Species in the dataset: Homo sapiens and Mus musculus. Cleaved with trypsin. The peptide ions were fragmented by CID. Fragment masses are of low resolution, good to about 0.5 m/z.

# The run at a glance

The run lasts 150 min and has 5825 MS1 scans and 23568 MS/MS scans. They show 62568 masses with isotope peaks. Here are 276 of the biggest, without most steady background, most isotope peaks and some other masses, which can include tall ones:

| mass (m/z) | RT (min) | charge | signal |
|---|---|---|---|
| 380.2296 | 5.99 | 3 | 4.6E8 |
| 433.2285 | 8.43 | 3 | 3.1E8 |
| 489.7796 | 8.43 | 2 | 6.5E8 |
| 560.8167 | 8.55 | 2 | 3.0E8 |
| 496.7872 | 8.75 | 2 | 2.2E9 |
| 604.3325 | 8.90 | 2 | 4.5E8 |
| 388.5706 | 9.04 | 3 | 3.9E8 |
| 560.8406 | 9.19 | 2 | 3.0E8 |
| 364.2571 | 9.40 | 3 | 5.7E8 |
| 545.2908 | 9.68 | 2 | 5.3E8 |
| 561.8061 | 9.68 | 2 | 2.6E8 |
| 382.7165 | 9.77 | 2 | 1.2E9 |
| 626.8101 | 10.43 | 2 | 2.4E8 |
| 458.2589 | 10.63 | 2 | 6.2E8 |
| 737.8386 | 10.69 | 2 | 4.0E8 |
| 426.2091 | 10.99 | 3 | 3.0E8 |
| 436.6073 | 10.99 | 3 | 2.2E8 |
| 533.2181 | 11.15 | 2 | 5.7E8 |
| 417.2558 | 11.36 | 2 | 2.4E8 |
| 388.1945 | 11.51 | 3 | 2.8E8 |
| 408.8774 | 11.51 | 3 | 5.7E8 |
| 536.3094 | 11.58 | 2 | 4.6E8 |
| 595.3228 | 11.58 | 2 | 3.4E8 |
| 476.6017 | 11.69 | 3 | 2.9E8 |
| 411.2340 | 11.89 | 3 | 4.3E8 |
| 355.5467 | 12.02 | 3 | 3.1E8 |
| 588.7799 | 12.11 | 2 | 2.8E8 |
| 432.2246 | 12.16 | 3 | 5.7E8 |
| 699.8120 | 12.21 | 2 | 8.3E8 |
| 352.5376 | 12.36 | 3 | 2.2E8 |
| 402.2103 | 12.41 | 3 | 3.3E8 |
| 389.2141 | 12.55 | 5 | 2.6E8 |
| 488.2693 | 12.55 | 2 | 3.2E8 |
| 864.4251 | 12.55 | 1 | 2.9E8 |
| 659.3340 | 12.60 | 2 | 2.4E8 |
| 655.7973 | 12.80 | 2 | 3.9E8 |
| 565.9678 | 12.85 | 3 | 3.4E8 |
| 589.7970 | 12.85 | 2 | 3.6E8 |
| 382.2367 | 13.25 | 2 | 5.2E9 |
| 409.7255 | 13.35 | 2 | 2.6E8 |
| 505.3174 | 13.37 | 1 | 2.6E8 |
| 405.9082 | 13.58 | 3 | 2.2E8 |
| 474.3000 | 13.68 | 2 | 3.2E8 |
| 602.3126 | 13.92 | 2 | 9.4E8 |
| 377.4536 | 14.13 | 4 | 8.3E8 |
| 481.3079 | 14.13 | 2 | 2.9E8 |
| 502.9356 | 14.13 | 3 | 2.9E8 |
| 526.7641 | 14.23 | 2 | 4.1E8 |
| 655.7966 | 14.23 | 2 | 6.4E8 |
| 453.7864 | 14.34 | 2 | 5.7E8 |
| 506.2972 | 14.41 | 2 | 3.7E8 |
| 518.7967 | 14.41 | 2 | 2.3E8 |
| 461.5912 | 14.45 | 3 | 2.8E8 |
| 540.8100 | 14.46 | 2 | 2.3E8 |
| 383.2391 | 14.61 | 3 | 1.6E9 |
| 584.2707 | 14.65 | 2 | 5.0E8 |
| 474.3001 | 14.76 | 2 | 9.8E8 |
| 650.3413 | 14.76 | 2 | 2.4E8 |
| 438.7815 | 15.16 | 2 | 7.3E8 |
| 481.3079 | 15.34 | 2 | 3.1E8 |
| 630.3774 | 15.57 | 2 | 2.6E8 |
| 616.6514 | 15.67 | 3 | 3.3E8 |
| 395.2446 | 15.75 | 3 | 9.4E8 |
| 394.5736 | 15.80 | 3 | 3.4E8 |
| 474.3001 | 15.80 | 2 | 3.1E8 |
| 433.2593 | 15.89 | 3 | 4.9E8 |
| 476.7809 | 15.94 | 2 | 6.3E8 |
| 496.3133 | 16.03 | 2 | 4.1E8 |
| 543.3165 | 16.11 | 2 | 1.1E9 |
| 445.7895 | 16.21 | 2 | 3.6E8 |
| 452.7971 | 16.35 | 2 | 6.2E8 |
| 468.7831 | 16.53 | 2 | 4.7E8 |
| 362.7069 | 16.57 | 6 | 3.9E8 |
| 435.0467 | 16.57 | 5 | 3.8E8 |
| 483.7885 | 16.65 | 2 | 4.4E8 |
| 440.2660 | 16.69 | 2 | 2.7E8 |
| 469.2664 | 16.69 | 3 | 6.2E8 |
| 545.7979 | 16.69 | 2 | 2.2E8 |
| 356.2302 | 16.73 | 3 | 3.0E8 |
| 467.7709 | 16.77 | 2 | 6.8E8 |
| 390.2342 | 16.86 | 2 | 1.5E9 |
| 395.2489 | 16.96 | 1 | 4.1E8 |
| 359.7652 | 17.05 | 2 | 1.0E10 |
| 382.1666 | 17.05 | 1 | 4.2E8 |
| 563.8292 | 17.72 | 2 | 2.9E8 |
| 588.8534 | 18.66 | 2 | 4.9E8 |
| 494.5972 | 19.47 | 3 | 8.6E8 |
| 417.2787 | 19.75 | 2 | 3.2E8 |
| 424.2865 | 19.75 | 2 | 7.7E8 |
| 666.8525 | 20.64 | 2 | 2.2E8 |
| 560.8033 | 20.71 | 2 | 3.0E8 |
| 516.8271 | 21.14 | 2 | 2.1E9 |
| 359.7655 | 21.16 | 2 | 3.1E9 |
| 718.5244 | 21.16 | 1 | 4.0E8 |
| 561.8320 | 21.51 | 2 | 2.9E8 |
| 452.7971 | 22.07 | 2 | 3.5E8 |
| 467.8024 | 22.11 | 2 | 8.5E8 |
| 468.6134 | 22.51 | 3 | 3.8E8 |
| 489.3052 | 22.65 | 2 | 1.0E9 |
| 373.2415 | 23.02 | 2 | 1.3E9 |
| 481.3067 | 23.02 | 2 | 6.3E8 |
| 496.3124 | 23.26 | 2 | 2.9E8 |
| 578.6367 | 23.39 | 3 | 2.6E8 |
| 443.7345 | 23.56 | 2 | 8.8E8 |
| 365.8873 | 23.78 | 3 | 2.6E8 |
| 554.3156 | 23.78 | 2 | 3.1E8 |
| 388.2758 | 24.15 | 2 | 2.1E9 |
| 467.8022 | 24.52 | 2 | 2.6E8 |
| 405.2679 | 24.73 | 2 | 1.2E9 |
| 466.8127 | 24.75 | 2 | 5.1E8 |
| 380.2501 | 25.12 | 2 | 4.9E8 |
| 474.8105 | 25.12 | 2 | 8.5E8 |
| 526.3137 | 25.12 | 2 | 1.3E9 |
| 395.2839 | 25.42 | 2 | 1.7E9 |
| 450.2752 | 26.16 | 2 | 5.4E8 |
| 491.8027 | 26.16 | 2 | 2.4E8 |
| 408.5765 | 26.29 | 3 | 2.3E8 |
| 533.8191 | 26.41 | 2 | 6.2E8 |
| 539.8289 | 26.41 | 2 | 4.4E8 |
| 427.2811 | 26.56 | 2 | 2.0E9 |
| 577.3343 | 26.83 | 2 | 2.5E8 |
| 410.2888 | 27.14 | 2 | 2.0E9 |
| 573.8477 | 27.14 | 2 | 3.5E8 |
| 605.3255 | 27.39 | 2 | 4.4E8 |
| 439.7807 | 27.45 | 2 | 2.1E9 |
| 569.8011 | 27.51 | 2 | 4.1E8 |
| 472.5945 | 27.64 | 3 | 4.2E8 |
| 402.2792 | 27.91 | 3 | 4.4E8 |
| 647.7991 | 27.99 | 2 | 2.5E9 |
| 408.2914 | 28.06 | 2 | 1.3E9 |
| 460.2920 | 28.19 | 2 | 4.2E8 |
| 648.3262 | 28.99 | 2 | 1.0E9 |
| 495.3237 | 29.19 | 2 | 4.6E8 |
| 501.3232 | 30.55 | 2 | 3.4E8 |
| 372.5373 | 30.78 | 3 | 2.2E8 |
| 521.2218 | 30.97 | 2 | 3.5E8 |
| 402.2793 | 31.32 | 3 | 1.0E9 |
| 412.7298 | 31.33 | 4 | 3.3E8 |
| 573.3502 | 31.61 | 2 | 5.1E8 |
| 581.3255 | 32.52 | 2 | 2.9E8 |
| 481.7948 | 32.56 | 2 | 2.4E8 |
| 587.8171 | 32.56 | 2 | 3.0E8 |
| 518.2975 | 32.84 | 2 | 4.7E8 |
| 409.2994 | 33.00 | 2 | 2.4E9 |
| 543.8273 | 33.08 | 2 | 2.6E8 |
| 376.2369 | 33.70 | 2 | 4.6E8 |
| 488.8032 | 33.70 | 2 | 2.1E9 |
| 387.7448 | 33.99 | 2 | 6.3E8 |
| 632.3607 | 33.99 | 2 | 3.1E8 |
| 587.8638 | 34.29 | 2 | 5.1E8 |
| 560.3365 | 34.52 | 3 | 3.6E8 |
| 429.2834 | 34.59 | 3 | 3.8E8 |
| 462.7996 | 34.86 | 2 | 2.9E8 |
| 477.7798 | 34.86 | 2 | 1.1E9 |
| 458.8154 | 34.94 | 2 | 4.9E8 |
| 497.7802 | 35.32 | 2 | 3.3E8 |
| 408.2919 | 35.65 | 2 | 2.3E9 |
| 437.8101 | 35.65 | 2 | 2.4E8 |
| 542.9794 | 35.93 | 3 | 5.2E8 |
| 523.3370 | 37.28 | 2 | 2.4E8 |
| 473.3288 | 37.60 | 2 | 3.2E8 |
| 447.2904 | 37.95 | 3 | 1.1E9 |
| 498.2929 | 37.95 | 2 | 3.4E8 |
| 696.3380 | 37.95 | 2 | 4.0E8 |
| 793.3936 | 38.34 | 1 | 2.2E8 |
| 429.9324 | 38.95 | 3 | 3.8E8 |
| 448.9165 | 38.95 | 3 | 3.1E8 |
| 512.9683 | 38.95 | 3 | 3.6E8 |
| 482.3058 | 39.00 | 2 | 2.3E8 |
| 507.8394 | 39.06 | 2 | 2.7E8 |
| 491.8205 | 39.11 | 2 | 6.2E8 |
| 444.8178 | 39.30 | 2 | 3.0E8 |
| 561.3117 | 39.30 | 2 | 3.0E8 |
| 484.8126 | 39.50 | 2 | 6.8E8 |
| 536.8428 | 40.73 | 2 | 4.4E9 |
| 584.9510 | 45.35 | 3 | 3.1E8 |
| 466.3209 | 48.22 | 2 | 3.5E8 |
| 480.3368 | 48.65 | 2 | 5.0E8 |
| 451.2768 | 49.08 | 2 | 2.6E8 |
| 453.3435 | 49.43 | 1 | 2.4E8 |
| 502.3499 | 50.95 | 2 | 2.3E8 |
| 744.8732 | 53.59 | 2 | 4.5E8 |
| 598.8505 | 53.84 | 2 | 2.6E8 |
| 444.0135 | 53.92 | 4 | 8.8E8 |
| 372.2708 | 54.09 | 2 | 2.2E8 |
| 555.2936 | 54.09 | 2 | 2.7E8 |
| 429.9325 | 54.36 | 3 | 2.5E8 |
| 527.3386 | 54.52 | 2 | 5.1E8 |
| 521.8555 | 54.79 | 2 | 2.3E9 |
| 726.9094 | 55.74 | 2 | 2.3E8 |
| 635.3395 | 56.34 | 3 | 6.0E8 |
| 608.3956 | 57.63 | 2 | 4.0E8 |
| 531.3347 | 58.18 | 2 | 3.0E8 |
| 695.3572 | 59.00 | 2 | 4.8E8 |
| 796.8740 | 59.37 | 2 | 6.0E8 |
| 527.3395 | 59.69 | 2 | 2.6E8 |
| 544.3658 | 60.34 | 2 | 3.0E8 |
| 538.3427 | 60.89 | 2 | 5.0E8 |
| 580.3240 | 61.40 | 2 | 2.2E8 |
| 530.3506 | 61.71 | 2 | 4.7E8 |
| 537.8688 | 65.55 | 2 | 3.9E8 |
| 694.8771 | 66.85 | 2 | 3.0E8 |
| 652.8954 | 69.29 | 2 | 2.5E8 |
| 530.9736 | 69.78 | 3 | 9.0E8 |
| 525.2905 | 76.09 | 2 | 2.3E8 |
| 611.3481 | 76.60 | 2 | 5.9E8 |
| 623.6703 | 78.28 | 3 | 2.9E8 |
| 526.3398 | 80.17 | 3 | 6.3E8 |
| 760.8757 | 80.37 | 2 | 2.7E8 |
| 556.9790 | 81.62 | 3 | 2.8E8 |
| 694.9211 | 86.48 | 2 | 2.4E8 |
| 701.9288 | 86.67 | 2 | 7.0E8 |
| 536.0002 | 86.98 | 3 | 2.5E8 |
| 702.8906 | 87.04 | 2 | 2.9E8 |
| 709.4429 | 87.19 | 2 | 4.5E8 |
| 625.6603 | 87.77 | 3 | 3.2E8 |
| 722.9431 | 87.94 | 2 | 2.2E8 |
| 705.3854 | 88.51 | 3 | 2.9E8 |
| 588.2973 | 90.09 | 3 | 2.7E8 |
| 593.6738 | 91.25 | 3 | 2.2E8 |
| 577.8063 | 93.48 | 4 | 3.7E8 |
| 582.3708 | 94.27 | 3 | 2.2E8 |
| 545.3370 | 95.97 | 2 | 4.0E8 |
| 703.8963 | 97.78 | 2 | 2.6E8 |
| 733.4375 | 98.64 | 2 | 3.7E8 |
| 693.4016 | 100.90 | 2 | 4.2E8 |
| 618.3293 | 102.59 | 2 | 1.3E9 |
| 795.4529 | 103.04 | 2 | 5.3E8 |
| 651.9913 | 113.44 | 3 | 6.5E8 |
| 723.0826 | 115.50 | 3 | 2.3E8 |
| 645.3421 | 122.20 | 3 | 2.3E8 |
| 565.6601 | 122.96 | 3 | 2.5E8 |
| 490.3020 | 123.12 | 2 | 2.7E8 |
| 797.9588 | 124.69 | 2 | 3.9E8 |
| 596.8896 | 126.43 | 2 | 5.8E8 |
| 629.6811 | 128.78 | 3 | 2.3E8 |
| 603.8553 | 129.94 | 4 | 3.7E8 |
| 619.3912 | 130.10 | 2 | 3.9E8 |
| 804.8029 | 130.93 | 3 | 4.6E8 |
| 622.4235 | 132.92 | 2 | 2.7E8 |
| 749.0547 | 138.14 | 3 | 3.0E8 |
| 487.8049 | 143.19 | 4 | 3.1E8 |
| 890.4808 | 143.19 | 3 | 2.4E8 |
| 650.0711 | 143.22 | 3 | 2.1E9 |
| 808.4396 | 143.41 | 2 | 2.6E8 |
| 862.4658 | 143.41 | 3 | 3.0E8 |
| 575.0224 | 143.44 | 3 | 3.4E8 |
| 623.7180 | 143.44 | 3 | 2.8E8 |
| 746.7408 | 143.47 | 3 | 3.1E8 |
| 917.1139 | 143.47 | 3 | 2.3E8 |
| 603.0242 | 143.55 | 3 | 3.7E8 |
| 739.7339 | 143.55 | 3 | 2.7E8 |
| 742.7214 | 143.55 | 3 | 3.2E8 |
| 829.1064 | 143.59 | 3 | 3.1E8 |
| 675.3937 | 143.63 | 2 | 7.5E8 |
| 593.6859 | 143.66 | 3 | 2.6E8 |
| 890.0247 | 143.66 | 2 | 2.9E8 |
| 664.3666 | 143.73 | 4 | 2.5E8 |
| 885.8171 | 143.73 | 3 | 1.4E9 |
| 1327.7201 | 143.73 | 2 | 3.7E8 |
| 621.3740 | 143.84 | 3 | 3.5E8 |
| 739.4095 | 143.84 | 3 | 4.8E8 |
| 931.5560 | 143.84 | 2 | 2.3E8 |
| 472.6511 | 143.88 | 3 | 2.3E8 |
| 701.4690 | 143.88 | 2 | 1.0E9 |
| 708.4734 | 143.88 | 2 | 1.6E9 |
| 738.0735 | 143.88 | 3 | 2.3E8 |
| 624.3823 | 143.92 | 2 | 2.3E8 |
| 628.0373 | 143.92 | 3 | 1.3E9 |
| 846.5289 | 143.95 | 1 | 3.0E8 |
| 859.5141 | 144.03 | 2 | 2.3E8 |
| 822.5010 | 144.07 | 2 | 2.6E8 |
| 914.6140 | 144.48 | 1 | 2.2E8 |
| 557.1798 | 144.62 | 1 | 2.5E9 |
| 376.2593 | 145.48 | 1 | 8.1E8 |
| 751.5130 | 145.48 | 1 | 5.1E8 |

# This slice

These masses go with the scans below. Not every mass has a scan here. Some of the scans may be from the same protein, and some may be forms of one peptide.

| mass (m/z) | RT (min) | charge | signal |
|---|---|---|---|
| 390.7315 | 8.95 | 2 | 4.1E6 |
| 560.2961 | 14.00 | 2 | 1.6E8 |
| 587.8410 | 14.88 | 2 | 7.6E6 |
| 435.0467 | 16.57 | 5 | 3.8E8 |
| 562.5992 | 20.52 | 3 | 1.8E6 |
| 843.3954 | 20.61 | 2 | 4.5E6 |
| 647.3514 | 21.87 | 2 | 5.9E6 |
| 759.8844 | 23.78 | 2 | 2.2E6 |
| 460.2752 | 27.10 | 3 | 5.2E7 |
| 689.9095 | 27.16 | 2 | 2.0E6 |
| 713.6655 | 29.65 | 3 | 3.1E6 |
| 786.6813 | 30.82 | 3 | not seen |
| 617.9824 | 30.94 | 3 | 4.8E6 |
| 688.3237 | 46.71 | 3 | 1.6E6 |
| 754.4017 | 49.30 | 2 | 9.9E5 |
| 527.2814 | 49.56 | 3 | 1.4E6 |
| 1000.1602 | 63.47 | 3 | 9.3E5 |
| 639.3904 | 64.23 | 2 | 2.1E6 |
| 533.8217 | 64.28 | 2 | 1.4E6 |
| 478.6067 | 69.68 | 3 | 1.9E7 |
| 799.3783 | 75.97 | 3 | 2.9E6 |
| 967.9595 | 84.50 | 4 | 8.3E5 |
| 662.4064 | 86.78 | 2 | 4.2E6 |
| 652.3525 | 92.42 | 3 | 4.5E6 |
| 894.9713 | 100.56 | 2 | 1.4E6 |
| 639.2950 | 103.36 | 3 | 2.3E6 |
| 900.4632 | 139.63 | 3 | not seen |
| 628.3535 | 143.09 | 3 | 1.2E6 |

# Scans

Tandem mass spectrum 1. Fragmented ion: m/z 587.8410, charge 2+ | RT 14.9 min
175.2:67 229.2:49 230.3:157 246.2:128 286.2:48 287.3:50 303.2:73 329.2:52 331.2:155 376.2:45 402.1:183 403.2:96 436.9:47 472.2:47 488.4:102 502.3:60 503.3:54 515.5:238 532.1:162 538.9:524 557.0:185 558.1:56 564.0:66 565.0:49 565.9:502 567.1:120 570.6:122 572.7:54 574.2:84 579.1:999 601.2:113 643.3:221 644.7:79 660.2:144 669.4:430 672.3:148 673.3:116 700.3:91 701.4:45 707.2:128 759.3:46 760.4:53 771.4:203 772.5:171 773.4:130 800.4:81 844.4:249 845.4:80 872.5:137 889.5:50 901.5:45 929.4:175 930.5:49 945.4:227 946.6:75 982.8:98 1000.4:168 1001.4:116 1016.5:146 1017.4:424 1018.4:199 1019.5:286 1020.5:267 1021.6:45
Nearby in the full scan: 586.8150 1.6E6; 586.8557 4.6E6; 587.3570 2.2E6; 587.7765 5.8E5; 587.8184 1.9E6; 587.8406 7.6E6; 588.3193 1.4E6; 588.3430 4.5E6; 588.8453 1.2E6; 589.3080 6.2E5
Rank 1: [TMT6plex]-TALQGATQR (prob. 0.99)
Source protein: RasGEF domain family, member 1A (Rasgef1a, A0A0N4SVR5)
Identified fragments: 175.2 y_1; 286.2 y_2-NH3; 331.2 b_1; 402.1 b_2; 515.5 b_3; 532.1 y_5; 579.1 precursor-H2O^2; 643.3 b_4; 660.2 y_6; 700.3 b_5; 701.4 b_5 M+1; 771.4 b_6; 844.4 y_8; 845.4 y_8 M+1; 872.5 b_7; 1000.4 b_8; 1001.4 b_8 M+1

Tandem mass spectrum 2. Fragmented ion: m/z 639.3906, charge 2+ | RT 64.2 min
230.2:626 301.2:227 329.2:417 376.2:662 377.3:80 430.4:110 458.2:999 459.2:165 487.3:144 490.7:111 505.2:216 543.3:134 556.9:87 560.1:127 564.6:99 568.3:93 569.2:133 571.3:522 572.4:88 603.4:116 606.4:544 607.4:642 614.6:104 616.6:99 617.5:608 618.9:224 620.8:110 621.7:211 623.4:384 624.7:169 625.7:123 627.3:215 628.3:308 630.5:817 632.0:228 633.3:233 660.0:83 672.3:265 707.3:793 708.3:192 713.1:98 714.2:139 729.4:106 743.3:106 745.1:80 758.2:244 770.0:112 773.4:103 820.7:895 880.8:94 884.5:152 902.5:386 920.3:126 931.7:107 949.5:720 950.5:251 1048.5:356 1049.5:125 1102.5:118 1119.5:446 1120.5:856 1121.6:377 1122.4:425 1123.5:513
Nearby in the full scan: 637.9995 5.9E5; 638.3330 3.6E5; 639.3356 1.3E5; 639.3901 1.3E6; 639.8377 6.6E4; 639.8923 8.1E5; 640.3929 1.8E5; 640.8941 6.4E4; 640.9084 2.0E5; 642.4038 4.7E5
Rank 1: [TMT6plex]-VEITTEK[TMT6plex] (prob. 0.50); else [TMT6plex]-VELTTEK[TMT6plex] (prob. 0.50)
Source protein: GPI-anchor transamidase (Pigk, Q9CXY9)
Identified fragments, assuming the first: 301.2 a_1; 329.2 b_1; 376.2 y_1; 377.3 y_1 M+1; 458.2 b_2; 459.2 b_2 M+1; 487.3 y_2-H2O; 505.2 y_2; 543.3 a_3; 571.3 b_3; 572.4 b_3 M+1; 606.4 y_3; 630.5 precursor-H2O^2; 672.3 b_4; 707.3 y_4; 708.3 y_4 M+1; 773.4 b_5; 884.5 b_6-H2O; 902.5 b_6; 949.5 y_6; 950.5 y_6 M+1

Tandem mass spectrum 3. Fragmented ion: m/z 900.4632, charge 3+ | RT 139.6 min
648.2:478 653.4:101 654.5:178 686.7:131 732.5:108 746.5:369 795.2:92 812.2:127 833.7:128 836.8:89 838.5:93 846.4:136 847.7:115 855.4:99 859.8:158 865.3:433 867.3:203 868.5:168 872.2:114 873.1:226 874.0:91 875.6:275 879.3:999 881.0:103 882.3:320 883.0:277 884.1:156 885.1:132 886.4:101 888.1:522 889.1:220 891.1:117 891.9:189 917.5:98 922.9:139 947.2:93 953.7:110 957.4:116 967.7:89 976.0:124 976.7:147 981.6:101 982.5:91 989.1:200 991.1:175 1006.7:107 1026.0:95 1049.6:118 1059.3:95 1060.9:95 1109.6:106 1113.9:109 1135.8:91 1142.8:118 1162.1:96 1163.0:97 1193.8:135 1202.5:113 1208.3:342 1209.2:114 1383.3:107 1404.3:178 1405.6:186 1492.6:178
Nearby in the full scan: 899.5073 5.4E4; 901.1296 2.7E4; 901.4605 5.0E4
Rank 1: [TMT6plex]-YSAAQEDDVPVPGM[Oxidation]AISFEAK[TMT6plex] (prob. 0.75); else something else (prob. 0.25)
Source protein: Voltage-dependent L-type calcium channel subunit beta-2 (Cacnb2, Q8CC27), if the peptide is right
Identified fragments: 648.2 y_10^2; 653.4 b_10^2; 746.5 y_12^2; 879.3 b_6; 989.1 b_17^2; 1208.3 b_9; 1209.2 b_9 M+1

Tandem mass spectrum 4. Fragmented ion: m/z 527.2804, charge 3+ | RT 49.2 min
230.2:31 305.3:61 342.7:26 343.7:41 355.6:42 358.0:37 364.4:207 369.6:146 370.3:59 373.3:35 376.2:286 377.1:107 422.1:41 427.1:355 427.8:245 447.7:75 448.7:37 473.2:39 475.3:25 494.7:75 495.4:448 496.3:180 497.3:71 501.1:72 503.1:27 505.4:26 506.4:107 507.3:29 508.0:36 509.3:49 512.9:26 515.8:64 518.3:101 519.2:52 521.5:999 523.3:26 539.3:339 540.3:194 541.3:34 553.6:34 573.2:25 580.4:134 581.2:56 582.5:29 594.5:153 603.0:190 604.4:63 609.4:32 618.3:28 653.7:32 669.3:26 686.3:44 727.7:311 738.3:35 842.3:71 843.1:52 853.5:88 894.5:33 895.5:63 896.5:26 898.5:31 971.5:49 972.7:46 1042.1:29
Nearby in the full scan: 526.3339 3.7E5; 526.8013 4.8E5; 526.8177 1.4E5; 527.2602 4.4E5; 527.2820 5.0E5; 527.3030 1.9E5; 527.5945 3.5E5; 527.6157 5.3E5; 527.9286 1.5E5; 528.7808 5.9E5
Rank 1: [TMT6plex]-EHIEDPEQVVR (prob. 0.99)
Source protein: Deoxyhypusine hydroxylase (Dohh, Q99LN9)
Identified fragments: 364.4 y_6^2; 369.6 b_4^2; 373.3 y_3; 427.1 b_5^2; 521.5 precursor-H2O^3; 604.4 b_8^2; 609.4 b_3; 738.3 b_4; 853.5 b_5; 971.5 y_8

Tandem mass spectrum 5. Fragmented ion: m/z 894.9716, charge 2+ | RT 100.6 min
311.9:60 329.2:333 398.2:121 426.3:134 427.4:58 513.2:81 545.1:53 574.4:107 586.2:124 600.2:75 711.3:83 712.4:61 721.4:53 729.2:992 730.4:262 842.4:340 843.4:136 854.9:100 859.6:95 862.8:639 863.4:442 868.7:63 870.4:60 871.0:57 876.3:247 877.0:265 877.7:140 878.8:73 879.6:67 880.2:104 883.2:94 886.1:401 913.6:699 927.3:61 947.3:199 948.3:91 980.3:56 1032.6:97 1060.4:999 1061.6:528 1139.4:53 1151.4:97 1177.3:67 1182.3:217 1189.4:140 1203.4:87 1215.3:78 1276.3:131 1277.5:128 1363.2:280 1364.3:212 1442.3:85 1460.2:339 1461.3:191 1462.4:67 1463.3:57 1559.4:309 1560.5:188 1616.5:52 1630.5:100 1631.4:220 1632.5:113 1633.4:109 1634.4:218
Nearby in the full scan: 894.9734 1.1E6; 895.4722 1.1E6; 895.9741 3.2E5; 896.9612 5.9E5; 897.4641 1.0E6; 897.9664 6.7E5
Rank 1: [TMT6plex]-PVSSELAFPSSEPGR (prob. 0.99)
Source protein: WASH complex subunit 2 (Washc2, Q6PGL7)
Identified fragments: 311.9 y_3-NH3; 329.2 y_3; 398.2 a_2; 426.3 b_2; 513.2 b_3; 545.1 y_5; 586.2 y_11-H2O^2; 600.2 b_4; 711.3 b_5-H2O; 729.2 y_7 or b_5; 842.4 b_6; 843.4 b_6 M+1; 876.3 y_8; 886.1 precursor-H2O^2; 913.6 b_7; 947.3 y_9; 948.3 y_9 M+1; 1060.4 y_10; 1061.6 y_10 M+1; 1139.4 b_9-H2O; 1189.4 y_11; 1276.3 y_12

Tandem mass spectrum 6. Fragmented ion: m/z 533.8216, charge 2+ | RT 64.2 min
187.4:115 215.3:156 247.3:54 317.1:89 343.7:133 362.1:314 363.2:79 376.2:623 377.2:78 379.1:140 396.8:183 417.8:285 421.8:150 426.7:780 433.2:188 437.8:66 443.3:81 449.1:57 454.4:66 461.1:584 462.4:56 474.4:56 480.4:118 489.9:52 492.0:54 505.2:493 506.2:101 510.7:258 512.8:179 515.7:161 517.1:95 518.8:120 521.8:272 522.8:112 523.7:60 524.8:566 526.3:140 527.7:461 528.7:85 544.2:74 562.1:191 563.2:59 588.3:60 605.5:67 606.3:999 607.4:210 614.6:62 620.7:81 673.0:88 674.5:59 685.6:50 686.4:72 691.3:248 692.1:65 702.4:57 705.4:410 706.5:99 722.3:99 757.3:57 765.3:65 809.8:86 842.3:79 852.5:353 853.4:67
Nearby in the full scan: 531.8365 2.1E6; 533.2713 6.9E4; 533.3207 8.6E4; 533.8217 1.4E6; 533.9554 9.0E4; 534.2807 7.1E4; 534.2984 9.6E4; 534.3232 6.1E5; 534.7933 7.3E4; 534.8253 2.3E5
Rank 1: unknown

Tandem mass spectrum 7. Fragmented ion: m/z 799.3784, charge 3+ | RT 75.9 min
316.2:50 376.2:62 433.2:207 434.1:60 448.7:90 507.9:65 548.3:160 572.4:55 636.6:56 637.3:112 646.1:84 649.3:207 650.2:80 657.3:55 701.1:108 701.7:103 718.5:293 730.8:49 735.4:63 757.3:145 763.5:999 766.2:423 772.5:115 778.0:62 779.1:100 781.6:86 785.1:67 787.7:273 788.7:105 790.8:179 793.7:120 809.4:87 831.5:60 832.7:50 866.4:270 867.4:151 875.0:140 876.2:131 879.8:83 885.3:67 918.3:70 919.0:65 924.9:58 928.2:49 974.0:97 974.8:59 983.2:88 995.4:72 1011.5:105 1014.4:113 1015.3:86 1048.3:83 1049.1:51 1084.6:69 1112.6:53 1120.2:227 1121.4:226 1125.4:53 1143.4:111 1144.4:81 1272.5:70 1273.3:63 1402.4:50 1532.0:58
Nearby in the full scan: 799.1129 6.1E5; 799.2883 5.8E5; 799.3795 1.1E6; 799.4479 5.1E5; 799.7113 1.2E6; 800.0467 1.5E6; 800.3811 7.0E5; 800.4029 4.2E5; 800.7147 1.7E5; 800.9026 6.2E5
Rank 1: [TMT6plex]-TSPAADLEEEEEGC[Carbamidomethyl]TDGK[TMT6plex] (prob. 0.99)
Source protein: Pleckstrin homology domain-containing family G member 5 (Plekhg5, Q66T02)
Identified fragments: 376.2 y_1; 433.2 y_2; 434.1 y_2 M+1; 548.3 y_3; 572.4 b_9^2; 649.3 y_4; 650.2 y_4 M+1; 657.3 b_5; 701.7 b_11^2; 757.3 b_12-H2O^2 or b_12-NH3^2; 766.2 b_12^2; 809.4 y_5; 866.4 y_6; 885.3 b_7; 924.9 b_15^2; 995.4 y_7; 1014.4 b_8; 1015.3 b_8 M+1; 1143.4 b_9; 1144.4 b_9 M+1; 1272.5 b_10

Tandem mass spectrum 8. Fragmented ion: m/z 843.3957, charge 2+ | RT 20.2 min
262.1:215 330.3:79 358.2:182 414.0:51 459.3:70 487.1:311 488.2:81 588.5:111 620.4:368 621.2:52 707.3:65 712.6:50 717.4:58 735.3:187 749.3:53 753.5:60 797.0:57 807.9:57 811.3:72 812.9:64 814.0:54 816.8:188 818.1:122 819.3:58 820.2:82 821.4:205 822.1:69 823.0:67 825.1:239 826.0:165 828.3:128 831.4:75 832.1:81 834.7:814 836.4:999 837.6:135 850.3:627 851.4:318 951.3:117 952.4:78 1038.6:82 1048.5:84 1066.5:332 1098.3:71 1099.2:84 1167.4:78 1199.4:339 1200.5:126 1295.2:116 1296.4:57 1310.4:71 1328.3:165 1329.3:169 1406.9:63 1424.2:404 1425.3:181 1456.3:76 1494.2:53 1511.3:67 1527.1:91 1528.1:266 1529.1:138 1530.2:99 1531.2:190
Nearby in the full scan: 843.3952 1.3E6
Rank 1: [TMT6plex]-QETFDSETQESR (prob. 0.99)
Source protein: Voltage-dependent L-type calcium channel subunit beta-2 (Cacnb2, Q8CC27)
Identified fragments: 262.1 y_2; 330.3 a_1; 358.2 b_1; 459.3 a_2; 487.1 b_2; 488.2 b_2 M+1; 588.5 b_3; 620.4 y_5; 621.2 y_5 M+1; 707.3 a_4; 717.4 b_4-H2O; 735.3 b_4; 749.3 y_6; 834.7 precursor-H2O^2; 836.4 y_7; 850.3 b_5; 851.4 b_5 M+1; 951.3 y_8; 952.4 y_8 M+1; 1048.5 b_7-H2O; 1066.5 b_7; 1098.3 y_9; 1167.4 b_8; 1199.4 y_10; 1200.5 y_10 M+1; 1310.4 y_11-H2O; 1328.3 y_11; 1329.3 y_11 M+1

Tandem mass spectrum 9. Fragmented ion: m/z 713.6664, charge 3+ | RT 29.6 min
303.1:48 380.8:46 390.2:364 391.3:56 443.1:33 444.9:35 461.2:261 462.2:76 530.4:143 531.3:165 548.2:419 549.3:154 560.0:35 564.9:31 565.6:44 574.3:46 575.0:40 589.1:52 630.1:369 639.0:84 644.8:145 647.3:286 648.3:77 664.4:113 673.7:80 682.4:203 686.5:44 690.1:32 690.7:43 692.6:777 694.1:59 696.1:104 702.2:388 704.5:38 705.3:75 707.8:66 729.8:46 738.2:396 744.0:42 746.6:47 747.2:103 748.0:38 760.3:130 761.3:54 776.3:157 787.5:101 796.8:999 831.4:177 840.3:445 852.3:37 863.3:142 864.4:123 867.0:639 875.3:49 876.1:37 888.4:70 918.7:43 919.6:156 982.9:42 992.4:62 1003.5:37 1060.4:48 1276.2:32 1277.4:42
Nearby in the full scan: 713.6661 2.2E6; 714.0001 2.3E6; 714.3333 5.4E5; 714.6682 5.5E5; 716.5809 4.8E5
Rank 1: [TMT6plex]-C[Carbamidomethyl]QEIQN[Deamidated]GSESEVSASQR (prob. 0.95)
Source protein: Protein SGT1 homolog (Sugt1, Q9CX34)
Identified fragments: 303.1 y_2; 390.2 y_3 or b_1; 443.1 y_4-H2O; 461.2 y_4; 462.2 y_4 M+1; 548.2 y_5; 549.3 y_5 M+1; 574.3 b_8^2; 639.0 b_9^2; 647.3 y_6; 648.3 y_6 M+1; 673.7 b_10-H2O^2 or b_10-NH3^2; 682.4 b_10^2; 747.2 y_14^2 or b_11^2; 760.3 b_4; 761.3 b_4 M+1; 776.3 y_7; 787.5 b_12-H2O^2; 796.8 b_12^2; 840.3 b_13^2; 863.3 y_8; 888.4 b_5; 982.9 b_16^2; 992.4 y_9; 1003.5 b_6; 1060.4 b_7

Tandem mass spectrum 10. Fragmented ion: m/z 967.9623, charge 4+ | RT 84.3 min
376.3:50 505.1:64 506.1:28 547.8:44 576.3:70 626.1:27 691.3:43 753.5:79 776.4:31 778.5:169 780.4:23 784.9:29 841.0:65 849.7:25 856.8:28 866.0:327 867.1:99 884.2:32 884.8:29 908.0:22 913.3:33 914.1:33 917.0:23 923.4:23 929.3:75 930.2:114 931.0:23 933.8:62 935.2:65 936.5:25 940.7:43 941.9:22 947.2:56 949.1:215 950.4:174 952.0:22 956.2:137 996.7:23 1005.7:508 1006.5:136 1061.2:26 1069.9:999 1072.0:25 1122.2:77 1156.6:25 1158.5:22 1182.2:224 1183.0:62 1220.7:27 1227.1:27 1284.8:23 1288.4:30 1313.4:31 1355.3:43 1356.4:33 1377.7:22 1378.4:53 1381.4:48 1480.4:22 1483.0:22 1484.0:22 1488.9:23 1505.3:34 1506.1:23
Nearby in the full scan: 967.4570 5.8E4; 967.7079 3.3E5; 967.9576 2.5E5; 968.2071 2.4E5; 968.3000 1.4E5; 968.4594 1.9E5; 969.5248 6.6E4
Rank 1: [TMT6plex]-LQGEHSQN[Deamidated]GEEEEAEIQPQPDGEESISDAEK[TMT6plex] (prob. 0.55); else [TMT6plex]-LQGEHSQNGEEEEAEIQPQPDGEESISDAEK[TMT6plex] with an M+1 precursor (prob. 0.25); else something else (prob. 0.20)
Source protein: RILP-like protein 1 (Rilpl1, Q9JJC6), if the peptide is right
Identified fragments, assuming the first: 376.3 y_1; 576.3 y_3; 691.3 y_4; 776.4 b_5-H2O; 778.5 y_5; 866.0 y_14^2; 930.2 y_15^2; 949.1 b_15^2; 1005.7 b_16^2; 1069.9 b_17^2; 1182.2 b_19^2

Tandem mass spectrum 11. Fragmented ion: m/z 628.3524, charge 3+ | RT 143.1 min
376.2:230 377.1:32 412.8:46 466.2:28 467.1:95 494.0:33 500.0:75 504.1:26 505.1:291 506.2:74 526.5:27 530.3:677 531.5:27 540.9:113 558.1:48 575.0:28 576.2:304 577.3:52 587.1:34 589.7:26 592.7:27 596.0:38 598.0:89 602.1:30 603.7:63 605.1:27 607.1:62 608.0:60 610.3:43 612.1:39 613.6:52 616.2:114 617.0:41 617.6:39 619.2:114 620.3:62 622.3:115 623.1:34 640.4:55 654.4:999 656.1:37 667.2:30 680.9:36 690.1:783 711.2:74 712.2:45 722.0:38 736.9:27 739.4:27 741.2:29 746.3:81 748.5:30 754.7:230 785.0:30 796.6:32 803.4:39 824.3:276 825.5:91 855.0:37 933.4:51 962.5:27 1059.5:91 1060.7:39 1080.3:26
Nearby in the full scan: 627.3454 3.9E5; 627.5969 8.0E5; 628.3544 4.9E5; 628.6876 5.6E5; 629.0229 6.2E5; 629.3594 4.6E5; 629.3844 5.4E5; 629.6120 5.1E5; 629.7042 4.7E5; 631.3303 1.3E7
Rank 1: [TMT6plex]-YNLQNAFNLAEK[TMT6plex] (prob. 0.99)
Source protein: Spectrin beta chain (Sptbn2, Q68FG2)
Identified fragments: 376.2 y_1; 377.1 y_1 M+1; 505.1 y_2; 506.2 y_2 M+1; 540.9 b_7^2; 576.2 y_3; 577.3 y_3 M+1; 598.0 b_8^2; 622.3 precursor-H2O^3; 654.4 b_9^2; 690.1 b_10^2; 746.3 y_11^2; 754.7 b_11^2; 803.4 y_5; 933.4 b_6

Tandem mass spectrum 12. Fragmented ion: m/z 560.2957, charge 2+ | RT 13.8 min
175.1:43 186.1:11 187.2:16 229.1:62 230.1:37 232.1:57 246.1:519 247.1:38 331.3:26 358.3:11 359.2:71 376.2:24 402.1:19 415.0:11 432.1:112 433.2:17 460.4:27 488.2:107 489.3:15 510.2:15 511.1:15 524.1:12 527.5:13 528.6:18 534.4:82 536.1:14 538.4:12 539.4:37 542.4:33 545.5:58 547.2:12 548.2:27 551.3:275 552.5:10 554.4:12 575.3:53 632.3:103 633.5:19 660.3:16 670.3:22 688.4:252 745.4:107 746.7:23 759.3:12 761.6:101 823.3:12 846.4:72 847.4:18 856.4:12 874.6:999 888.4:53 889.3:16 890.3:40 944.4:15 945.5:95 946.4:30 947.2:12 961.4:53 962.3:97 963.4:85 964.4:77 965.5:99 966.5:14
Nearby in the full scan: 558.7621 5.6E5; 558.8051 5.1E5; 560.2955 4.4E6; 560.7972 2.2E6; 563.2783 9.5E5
Rank 1: [TMT6plex]-EESLGEAR (prob. 0.99)
Source protein: Spectrin beta chain (Sptbn2, Q68FG2)
Identified fragments: 175.1 y_1; 229.1 y_2-NH3; 246.1 y_2; 331.3 a_1; 359.2 b_1; 432.1 y_4; 433.2 y_4 M+1; 460.4 a_2; 488.2 b_2; 489.3 b_2 M+1; 551.3 precursor-H2O^2; 575.3 b_3; 632.3 y_6; 633.5 y_6 M+1; 670.3 b_4-H2O; 688.4 b_4; 745.4 b_5; 846.4 a_6; 874.6 b_6; 945.5 b_7; 946.4 b_7 M+1

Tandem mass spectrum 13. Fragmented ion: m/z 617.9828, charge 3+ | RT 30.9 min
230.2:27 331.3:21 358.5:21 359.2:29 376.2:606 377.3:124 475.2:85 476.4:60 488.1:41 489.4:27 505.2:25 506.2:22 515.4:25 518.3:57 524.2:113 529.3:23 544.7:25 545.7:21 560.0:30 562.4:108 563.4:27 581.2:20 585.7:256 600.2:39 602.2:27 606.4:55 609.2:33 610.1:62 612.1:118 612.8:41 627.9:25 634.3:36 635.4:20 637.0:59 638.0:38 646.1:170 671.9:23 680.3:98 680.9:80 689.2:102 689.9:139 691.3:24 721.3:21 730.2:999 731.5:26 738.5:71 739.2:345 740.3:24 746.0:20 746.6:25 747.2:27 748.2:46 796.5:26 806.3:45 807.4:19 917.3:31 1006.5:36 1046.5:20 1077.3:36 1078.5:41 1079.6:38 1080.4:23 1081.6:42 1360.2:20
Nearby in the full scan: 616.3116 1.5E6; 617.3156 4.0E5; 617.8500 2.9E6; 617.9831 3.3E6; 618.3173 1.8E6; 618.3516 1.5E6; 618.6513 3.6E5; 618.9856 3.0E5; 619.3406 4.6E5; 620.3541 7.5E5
Rank 1: [TMT6plex]-QDSSVGNEDESVK[TMT6plex] (prob. 0.99)
Source protein: Gem-associated protein 5 (Gemin5, Q8BX17)
Identified fragments: 359.2 y_1-NH3; 376.2 y_1; 377.3 y_1 M+1; 475.2 y_2; 524.2 b_8^2; 562.4 y_3; 563.4 y_3 M+1; 612.1 precursor-H2O^3; 646.1 b_10^2; 680.3 b_11-H2O^2; 689.2 b_11^2; 691.3 y_4; 730.2 b_12-H2O^2; 739.2 b_12^2; 806.3 y_5; 807.4 y_5 M+1; 1046.5 b_8

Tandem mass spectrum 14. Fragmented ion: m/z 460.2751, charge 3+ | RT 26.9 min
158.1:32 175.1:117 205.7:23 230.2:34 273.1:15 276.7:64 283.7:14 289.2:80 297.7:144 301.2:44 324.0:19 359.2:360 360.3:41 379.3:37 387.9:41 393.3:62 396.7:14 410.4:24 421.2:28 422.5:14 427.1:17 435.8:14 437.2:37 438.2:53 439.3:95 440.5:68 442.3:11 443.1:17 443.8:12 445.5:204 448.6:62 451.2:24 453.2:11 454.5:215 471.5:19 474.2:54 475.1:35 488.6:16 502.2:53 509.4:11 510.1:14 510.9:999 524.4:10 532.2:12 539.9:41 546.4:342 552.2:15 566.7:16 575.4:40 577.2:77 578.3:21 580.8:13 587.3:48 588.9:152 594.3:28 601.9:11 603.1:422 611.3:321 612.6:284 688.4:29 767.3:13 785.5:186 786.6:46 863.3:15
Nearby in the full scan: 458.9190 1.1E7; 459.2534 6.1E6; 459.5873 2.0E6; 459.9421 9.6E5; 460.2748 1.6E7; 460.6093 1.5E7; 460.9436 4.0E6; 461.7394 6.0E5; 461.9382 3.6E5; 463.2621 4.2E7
Rank 1: [TMT6plex]-AHRPTLDALR (prob. 0.99)
Source protein: Spectrin beta chain (Sptbn2, Q68FG2)
Identified fragments: 158.1 y_1-NH3; 175.1 y_1; 297.7 b_3^2; 301.2 b_1; 359.2 y_3; 360.3 y_3 M+1; 393.3 y_7^2; 438.2 b_2; 454.5 precursor-H2O^3; 474.2 y_4; 510.9 b_7^2; 539.9 y_9^2; 546.4 b_8^2; 587.3 y_5; 594.3 b_3; 603.1 b_9^2; 688.4 y_6; 785.5 y_7; 786.6 y_7 M+1

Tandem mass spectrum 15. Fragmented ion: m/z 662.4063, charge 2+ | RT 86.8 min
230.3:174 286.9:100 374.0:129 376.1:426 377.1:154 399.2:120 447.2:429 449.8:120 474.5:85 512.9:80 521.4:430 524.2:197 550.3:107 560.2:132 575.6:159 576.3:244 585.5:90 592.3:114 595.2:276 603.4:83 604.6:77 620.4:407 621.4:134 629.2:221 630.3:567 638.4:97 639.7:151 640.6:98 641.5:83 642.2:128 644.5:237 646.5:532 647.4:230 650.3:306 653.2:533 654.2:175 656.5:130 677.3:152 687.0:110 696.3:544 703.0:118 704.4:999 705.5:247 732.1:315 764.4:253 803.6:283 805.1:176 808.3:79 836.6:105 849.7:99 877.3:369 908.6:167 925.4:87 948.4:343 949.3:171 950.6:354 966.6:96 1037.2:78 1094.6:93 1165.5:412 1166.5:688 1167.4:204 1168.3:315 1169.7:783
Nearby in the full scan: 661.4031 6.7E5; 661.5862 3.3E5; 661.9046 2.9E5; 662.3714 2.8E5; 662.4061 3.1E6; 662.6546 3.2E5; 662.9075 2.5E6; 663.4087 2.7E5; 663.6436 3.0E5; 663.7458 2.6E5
Rank 1: [TMT6plex]-GSFVGSIAK[TMT6plex] (prob. 0.99)
Source protein: MKIAA0327 splice variant 1 (Pcdhga2, Q8CHE5)
Identified fragments: 376.1 y_1; 377.1 y_1 M+1; 447.2 y_2; 521.4 b_3; 592.3 a_4; 620.4 b_4; 621.4 b_4 M+1; 647.4 y_4; 653.2 precursor-H2O^2; 677.3 b_5; 704.4 y_5; 705.5 y_5 M+1; 764.4 b_6; 803.6 y_6; 948.4 b_8; 949.3 b_8 M+1; 950.6 y_7

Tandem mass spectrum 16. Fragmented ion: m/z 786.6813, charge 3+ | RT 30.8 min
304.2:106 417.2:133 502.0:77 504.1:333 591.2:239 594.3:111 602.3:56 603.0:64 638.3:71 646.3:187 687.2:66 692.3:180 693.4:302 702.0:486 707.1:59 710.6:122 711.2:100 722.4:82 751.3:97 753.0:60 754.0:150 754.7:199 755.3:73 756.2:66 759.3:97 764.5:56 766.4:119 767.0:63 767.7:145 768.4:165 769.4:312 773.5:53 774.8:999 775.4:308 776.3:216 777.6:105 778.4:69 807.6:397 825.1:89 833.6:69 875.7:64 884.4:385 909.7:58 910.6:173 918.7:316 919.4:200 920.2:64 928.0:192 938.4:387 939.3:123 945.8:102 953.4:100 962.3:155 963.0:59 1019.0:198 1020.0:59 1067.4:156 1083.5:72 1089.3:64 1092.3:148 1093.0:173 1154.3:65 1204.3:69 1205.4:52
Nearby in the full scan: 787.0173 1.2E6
Rank 1: [TMT6plex]-AQSNGSGNGSDSEMDTSSLER (prob. 0.99)
Source protein: Rho GTPase-activating protein 35 (Arhgap35, Q91YM2)
Identified fragments: 304.2 y_2; 417.2 y_3; 504.1 y_4; 591.2 y_5; 602.3 a_4; 603.0 b_11^2; 646.3 b_12^2; 687.2 b_5; 692.3 y_6; 702.0 b_13-H2O^2; 707.1 y_13^2; 710.6 b_13^2; 755.3 y_14-H2O^2; 764.5 y_14^2; 807.6 y_7; 884.4 b_16^2; 918.7 b_17-H2O^2; 928.0 b_17^2; 938.4 y_8; 939.3 y_8 M+1; 1019.0 b_19-H2O^2; 1067.4 y_9; 1083.5 b_20-H2O^2; 1089.3 b_10; 1092.3 b_20^2; 1154.3 y_10; 1204.3 b_11; 1205.4 b_11 M+1

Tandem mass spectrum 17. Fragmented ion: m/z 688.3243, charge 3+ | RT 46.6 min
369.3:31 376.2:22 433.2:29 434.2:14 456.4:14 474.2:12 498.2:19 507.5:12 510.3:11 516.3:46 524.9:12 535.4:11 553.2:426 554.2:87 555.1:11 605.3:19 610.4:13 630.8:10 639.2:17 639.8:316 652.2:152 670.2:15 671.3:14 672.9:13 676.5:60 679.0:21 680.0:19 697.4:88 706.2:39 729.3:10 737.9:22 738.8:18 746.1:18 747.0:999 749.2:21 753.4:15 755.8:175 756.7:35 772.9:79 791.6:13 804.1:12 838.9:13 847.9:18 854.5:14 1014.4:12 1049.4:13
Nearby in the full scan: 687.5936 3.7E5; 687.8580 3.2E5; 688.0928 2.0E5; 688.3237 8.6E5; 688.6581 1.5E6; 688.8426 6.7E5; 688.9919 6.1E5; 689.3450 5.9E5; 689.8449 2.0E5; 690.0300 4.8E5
Rank 1: [TMT6plex]-ADSDSADSAC[Carbamidomethyl]TTVPSPPR (prob. 0.90)
Source protein: Ephrin type-B receptor 3 (Ephb3, P54754)
Identified fragments: 369.3 y_3; 516.3 b_9-H2O^2; 553.2 y_5; 554.2 y_5 M+1; 652.2 y_6; 697.4 b_12-H2O^2; 706.2 b_12^2; 747.0 b_13-H2O^2; 755.8 b_13^2

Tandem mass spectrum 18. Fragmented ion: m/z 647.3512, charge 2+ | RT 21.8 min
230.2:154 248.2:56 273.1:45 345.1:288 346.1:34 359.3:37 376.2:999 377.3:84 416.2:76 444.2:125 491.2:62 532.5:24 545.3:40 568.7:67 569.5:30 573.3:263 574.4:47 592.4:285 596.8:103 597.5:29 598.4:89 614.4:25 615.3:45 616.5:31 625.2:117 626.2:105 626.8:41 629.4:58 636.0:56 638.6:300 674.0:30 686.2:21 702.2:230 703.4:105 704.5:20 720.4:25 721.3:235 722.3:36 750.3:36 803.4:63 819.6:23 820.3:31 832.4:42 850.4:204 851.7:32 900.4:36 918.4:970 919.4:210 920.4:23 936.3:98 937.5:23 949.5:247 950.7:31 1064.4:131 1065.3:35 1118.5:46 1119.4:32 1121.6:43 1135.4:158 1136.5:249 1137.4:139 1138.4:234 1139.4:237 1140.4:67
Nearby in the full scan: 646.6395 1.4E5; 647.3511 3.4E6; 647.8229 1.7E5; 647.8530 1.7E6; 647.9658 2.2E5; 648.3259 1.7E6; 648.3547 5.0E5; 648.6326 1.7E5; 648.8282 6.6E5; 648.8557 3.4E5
Rank 1: [TMT6plex]-DVEETDK[TMT6plex] (prob. 0.99)
Source protein: Protocadherin-19 (Pcdh19, Q80TF3)
Identified fragments: 345.1 b_1; 359.3 y_1-NH3; 376.2 y_1; 377.3 y_1 M+1; 416.2 a_2; 444.2 b_2; 491.2 y_2; 545.3 a_3; 573.3 b_3; 592.4 y_3; 638.6 precursor-H2O^2; 702.2 b_4; 721.3 y_4; 722.3 y_4 M+1; 803.4 b_5; 832.4 y_5-H2O; 850.4 y_5; 900.4 b_6-H2O; 918.4 b_6; 919.4 b_6 M+1; 949.5 y_6; 950.7 y_6 M+1

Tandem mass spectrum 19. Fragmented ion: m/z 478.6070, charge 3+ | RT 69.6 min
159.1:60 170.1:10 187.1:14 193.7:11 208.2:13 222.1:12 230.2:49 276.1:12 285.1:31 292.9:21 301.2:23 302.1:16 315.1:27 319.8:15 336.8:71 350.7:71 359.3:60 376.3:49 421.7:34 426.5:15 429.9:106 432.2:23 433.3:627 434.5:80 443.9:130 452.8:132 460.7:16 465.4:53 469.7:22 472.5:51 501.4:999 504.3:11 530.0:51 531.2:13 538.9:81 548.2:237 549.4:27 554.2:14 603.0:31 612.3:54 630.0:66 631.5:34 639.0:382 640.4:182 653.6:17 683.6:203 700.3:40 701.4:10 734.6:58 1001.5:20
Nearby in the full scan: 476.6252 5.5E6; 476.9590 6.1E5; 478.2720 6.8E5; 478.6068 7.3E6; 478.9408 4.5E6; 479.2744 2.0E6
Rank 1: [TMT6plex]-RGWAWDGK[TMT6plex] (prob. 0.99)
Source protein: Gamma-aminobutyric acid receptor subunit alpha-5 (Gabra5, Q8BHJ7) (or a close relative)
Identified fragments: 159.1 imm(W); 315.1 b_3^2; 350.7 b_4^2; 376.3 y_1; 433.3 y_2; 443.9 b_5^2; 501.4 b_6^2; 530.0 b_7^2; 548.2 y_3; 549.4 y_3 M+1; 612.3 b_3-NH3; 700.3 b_4; 701.4 b_4 M+1; 734.6 y_4; 1001.5 b_6

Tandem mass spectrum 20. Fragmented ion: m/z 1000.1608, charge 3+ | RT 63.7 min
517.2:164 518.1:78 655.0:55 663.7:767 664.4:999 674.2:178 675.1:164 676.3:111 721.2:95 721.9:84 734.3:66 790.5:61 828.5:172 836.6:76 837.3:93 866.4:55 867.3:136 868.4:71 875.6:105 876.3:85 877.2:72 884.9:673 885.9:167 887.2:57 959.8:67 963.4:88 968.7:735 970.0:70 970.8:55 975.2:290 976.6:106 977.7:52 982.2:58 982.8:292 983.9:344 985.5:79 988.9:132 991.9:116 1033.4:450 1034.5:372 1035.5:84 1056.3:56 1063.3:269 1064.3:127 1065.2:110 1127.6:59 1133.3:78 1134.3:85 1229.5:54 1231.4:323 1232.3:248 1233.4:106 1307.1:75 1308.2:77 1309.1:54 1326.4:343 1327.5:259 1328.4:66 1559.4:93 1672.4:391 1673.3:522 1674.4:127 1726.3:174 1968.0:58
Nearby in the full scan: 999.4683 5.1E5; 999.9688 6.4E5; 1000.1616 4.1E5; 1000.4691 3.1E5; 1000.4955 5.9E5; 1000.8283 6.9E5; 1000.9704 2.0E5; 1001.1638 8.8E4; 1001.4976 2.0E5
Rank 1: [TMT6plex]-QENSSNSSPAPETNPPVPSDGTEAK[TMT6plex] (prob. 0.90)
Source protein: B-cell CLL/lymphoma 7 protein family member A (Bcl7a, Q9CXE2)
Identified fragments: 517.2 y_8^2; 663.7 y_11^2; 721.2 y_12^2; 734.3 y_5; 837.3 b_14^2; 884.9 y_15^2; 968.7 y_17^2; 983.9 b_17^2; 1033.4 y_8; 1034.5 y_8 M+1; 1063.3 b_8; 1064.3 b_8 M+1; 1229.5 y_10; 1231.4 b_10; 1232.3 b_10 M+1; 1326.4 y_11; 1327.5 y_11 M+1

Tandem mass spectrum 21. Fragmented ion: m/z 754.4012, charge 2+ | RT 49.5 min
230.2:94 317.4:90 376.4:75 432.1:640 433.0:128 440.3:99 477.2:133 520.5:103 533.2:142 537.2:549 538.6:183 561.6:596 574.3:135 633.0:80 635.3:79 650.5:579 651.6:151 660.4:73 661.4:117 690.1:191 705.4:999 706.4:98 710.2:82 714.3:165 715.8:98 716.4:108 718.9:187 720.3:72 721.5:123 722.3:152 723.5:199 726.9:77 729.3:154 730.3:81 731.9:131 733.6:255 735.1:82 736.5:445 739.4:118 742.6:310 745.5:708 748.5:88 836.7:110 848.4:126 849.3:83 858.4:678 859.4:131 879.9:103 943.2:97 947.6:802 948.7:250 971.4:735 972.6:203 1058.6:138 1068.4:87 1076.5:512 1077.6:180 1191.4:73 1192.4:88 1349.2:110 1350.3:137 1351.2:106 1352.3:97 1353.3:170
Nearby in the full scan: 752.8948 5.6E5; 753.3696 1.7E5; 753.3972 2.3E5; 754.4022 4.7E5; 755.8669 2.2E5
Rank 1: [TMT6plex]-SDEPAELPPPAR (prob. 0.99)
Source protein: SH3 domain-binding protein 5 (Sh3bp5, Q9Z131)
Identified fragments: 432.1 b_2; 433.0 b_2 M+1; 440.3 y_4; 533.2 a_3; 537.2 y_5; 650.5 y_6; 651.6 y_6 M+1; 729.3 b_5; 730.3 b_5 M+1; 745.5 precursor-H2O^2; 858.4 b_6; 859.4 b_6 M+1; 947.6 y_9; 948.7 y_9 M+1; 971.4 b_7; 1068.4 b_8; 1076.5 y_10; 1077.6 y_10 M+1; 1191.4 y_11

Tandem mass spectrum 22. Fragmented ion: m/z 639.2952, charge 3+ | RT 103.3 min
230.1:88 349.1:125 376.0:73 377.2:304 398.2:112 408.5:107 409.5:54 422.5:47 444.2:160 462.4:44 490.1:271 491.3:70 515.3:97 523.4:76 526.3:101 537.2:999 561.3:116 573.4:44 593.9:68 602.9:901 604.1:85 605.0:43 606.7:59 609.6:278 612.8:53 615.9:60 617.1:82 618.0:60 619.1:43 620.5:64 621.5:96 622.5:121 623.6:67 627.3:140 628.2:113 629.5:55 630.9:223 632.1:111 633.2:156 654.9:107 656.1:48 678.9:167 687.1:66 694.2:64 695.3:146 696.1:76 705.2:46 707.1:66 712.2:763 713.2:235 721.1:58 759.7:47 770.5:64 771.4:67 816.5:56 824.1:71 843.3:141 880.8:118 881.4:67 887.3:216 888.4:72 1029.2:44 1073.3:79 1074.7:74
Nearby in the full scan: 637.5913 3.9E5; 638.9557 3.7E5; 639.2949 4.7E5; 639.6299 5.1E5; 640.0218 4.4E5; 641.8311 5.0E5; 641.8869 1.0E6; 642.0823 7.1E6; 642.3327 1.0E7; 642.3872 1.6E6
Rank 1: [TMT6plex]-DAAEAEAWMGEQELH (prob. 0.99)
Source protein: Spectrin beta chain (Sptbn2, Q68FG2)
Identified fragments: 398.2 y_3 or b_2-H2O; 444.2 b_7^2; 515.3 y_8^2; 526.3 y_4; 537.2 b_8^2; 602.9 b_9^2; 622.5 b_10-H2O^2; 694.2 y_6-H2O; 695.3 y_6-NH3; 696.1 y_6-NH3 M+1; 712.2 y_6; 713.2 y_6 M+1; 843.3 y_7; 880.8 b_14^2; 887.3 b_7; 888.4 b_7 M+1; 1073.3 b_8

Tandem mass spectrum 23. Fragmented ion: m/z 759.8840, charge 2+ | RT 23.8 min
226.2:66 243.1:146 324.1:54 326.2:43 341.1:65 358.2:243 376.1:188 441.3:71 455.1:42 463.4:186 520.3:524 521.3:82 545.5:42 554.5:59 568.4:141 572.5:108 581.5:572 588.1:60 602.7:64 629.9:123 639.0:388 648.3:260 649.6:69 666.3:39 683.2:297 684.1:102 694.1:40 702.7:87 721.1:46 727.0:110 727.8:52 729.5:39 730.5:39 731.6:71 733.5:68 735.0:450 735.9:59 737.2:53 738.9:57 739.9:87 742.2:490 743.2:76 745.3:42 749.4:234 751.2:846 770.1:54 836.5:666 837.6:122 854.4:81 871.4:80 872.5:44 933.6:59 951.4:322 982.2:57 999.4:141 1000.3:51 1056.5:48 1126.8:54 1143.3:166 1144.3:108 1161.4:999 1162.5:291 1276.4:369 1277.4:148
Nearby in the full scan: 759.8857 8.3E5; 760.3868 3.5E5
Rank 1: NQDPLDSTQGSK[TMT6plex] (prob. 0.99)
Source protein: WASH complex subunit 2 (Washc2, Q6PGL7)
Identified fragments: 243.1 b_2; 341.1 b_3-NH3; 358.2 y_1-H2O or b_3; 376.1 y_1; 455.1 b_4; 463.4 y_2; 520.3 y_3; 521.3 y_3 M+1; 572.5 y_9-H2O^2; 581.5 y_9^2; 629.9 y_10-H2O^2; 639.0 y_10^2; 648.3 y_4; 666.3 b_6-NH3; 683.2 b_6; 684.1 b_6 M+1; 702.7 y_11^2; 749.4 y_5; 751.2 precursor-H2O^2; 770.1 b_7; 836.5 y_6; 837.6 y_6 M+1; 854.4 b_8-NH3; 871.4 b_8; 872.5 b_8 M+1; 951.4 y_7; 999.4 b_9; 1000.3 b_9 M+1; 1056.5 b_10; 1143.3 b_11; 1144.3 b_11 M+1; 1161.4 y_9; 1162.5 y_9 M+1

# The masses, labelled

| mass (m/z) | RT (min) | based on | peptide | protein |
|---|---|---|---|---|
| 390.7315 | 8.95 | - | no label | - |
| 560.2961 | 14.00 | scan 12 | [TMT6plex]-EESLGEAR | Sptbn2 |
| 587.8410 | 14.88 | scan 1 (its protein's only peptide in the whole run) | [TMT6plex]-TALQGATQR | Rasgef1a (rests on one peptide) |
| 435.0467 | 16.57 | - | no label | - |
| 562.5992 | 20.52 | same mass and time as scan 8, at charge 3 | [TMT6plex]-QETFDSETQESR | Cacnb2 |
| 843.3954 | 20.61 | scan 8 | [TMT6plex]-QETFDSETQESR | Cacnb2 |
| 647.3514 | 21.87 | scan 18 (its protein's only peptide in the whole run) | [TMT6plex]-DVEETDK[TMT6plex] | Pcdh19 (rests on one peptide) |
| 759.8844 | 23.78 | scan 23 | NQDPLDSTQGSK[TMT6plex] | Washc2 |
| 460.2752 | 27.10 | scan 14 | [TMT6plex]-AHRPTLDALR | Sptbn2 |
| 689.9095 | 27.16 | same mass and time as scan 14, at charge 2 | [TMT6plex]-AHRPTLDALR | Sptbn2 |
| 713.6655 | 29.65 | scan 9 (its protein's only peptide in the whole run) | [TMT6plex]-C[Carbamidomethyl]QEIQN[Deamidated]GSESEVSASQR | Sugt1 (rests on one peptide) |
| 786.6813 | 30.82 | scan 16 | [TMT6plex]-AQSNGSGNGSDSEMDTSSLER | Arhgap35 |
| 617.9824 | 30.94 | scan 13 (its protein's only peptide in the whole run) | [TMT6plex]-QDSSVGNEDESVK[TMT6plex] | Gemin5 (rests on one peptide) |
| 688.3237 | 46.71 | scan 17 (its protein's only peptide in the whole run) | [TMT6plex]-ADSDSADSAC[Carbamidomethyl]TTVPSPPR | Ephb3 (rests on one peptide) |
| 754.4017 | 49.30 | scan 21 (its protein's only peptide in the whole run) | [TMT6plex]-SDEPAELPPPAR | Sh3bp5 (rests on one peptide) |
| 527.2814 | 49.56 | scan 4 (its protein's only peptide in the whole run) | [TMT6plex]-EHIEDPEQVVR | Dohh (rests on one peptide) |
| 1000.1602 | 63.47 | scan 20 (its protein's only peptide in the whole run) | [TMT6plex]-QENSSNSSPAPETNPPVPSDGTEAK[TMT6plex] | Bcl7a (rests on one peptide) |
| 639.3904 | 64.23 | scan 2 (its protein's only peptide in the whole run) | [TMT6plex]-VEITTEK[TMT6plex] (I or L uncertain) | Pigk (rests on one peptide) |
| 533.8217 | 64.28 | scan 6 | no label | - |
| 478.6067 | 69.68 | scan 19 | [TMT6plex]-RGWAWDGK[TMT6plex] | Gabra5 (or a close relative) |
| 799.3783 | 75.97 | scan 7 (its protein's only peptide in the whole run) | [TMT6plex]-TSPAADLEEEEEGC[Carbamidomethyl]TDGK[TMT6plex] | Plekhg5 (rests on one peptide) |
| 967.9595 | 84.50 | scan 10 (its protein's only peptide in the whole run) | [TMT6plex]-LQGEHSQN[Deamidated]GEEEEAEIQPQPDGEESISDAEK[TMT6plex] (uncertain) | Rilpl1, if the peptide is right (rests on one peptide) |
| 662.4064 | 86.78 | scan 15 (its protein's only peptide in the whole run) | [TMT6plex]-GSFVGSIAK[TMT6plex] | Pcdhga2 (rests on one peptide) |
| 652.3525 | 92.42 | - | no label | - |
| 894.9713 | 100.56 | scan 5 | [TMT6plex]-PVSSELAFPSSEPGR | Washc2 |
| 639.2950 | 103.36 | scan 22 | [TMT6plex]-DAAEAEAWMGEQELH | Sptbn2 |
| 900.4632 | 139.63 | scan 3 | [TMT6plex]-YSAAQEDDVPVPGM[Oxidation]AISFEAK[TMT6plex] (uncertain) | Cacnb2, if the peptide is right |
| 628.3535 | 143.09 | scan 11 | [TMT6plex]-YNLQNAFNLAEK[TMT6plex] | Sptbn2 |

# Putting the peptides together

- Scans 5 and 23: 2 peptides of WASH complex subunit 2 (Washc2, Q6PGL7). These scans cover residues 910-921 and 976-990 of its 1334 residues.
- Scans 11, 12, 14 and 22: 4 peptides of Spectrin beta chain (Sptbn2, Q68FG2). These scans cover residues 235-246, 798-807, 1058-1065 and 1596-1610 of its 2388 residues.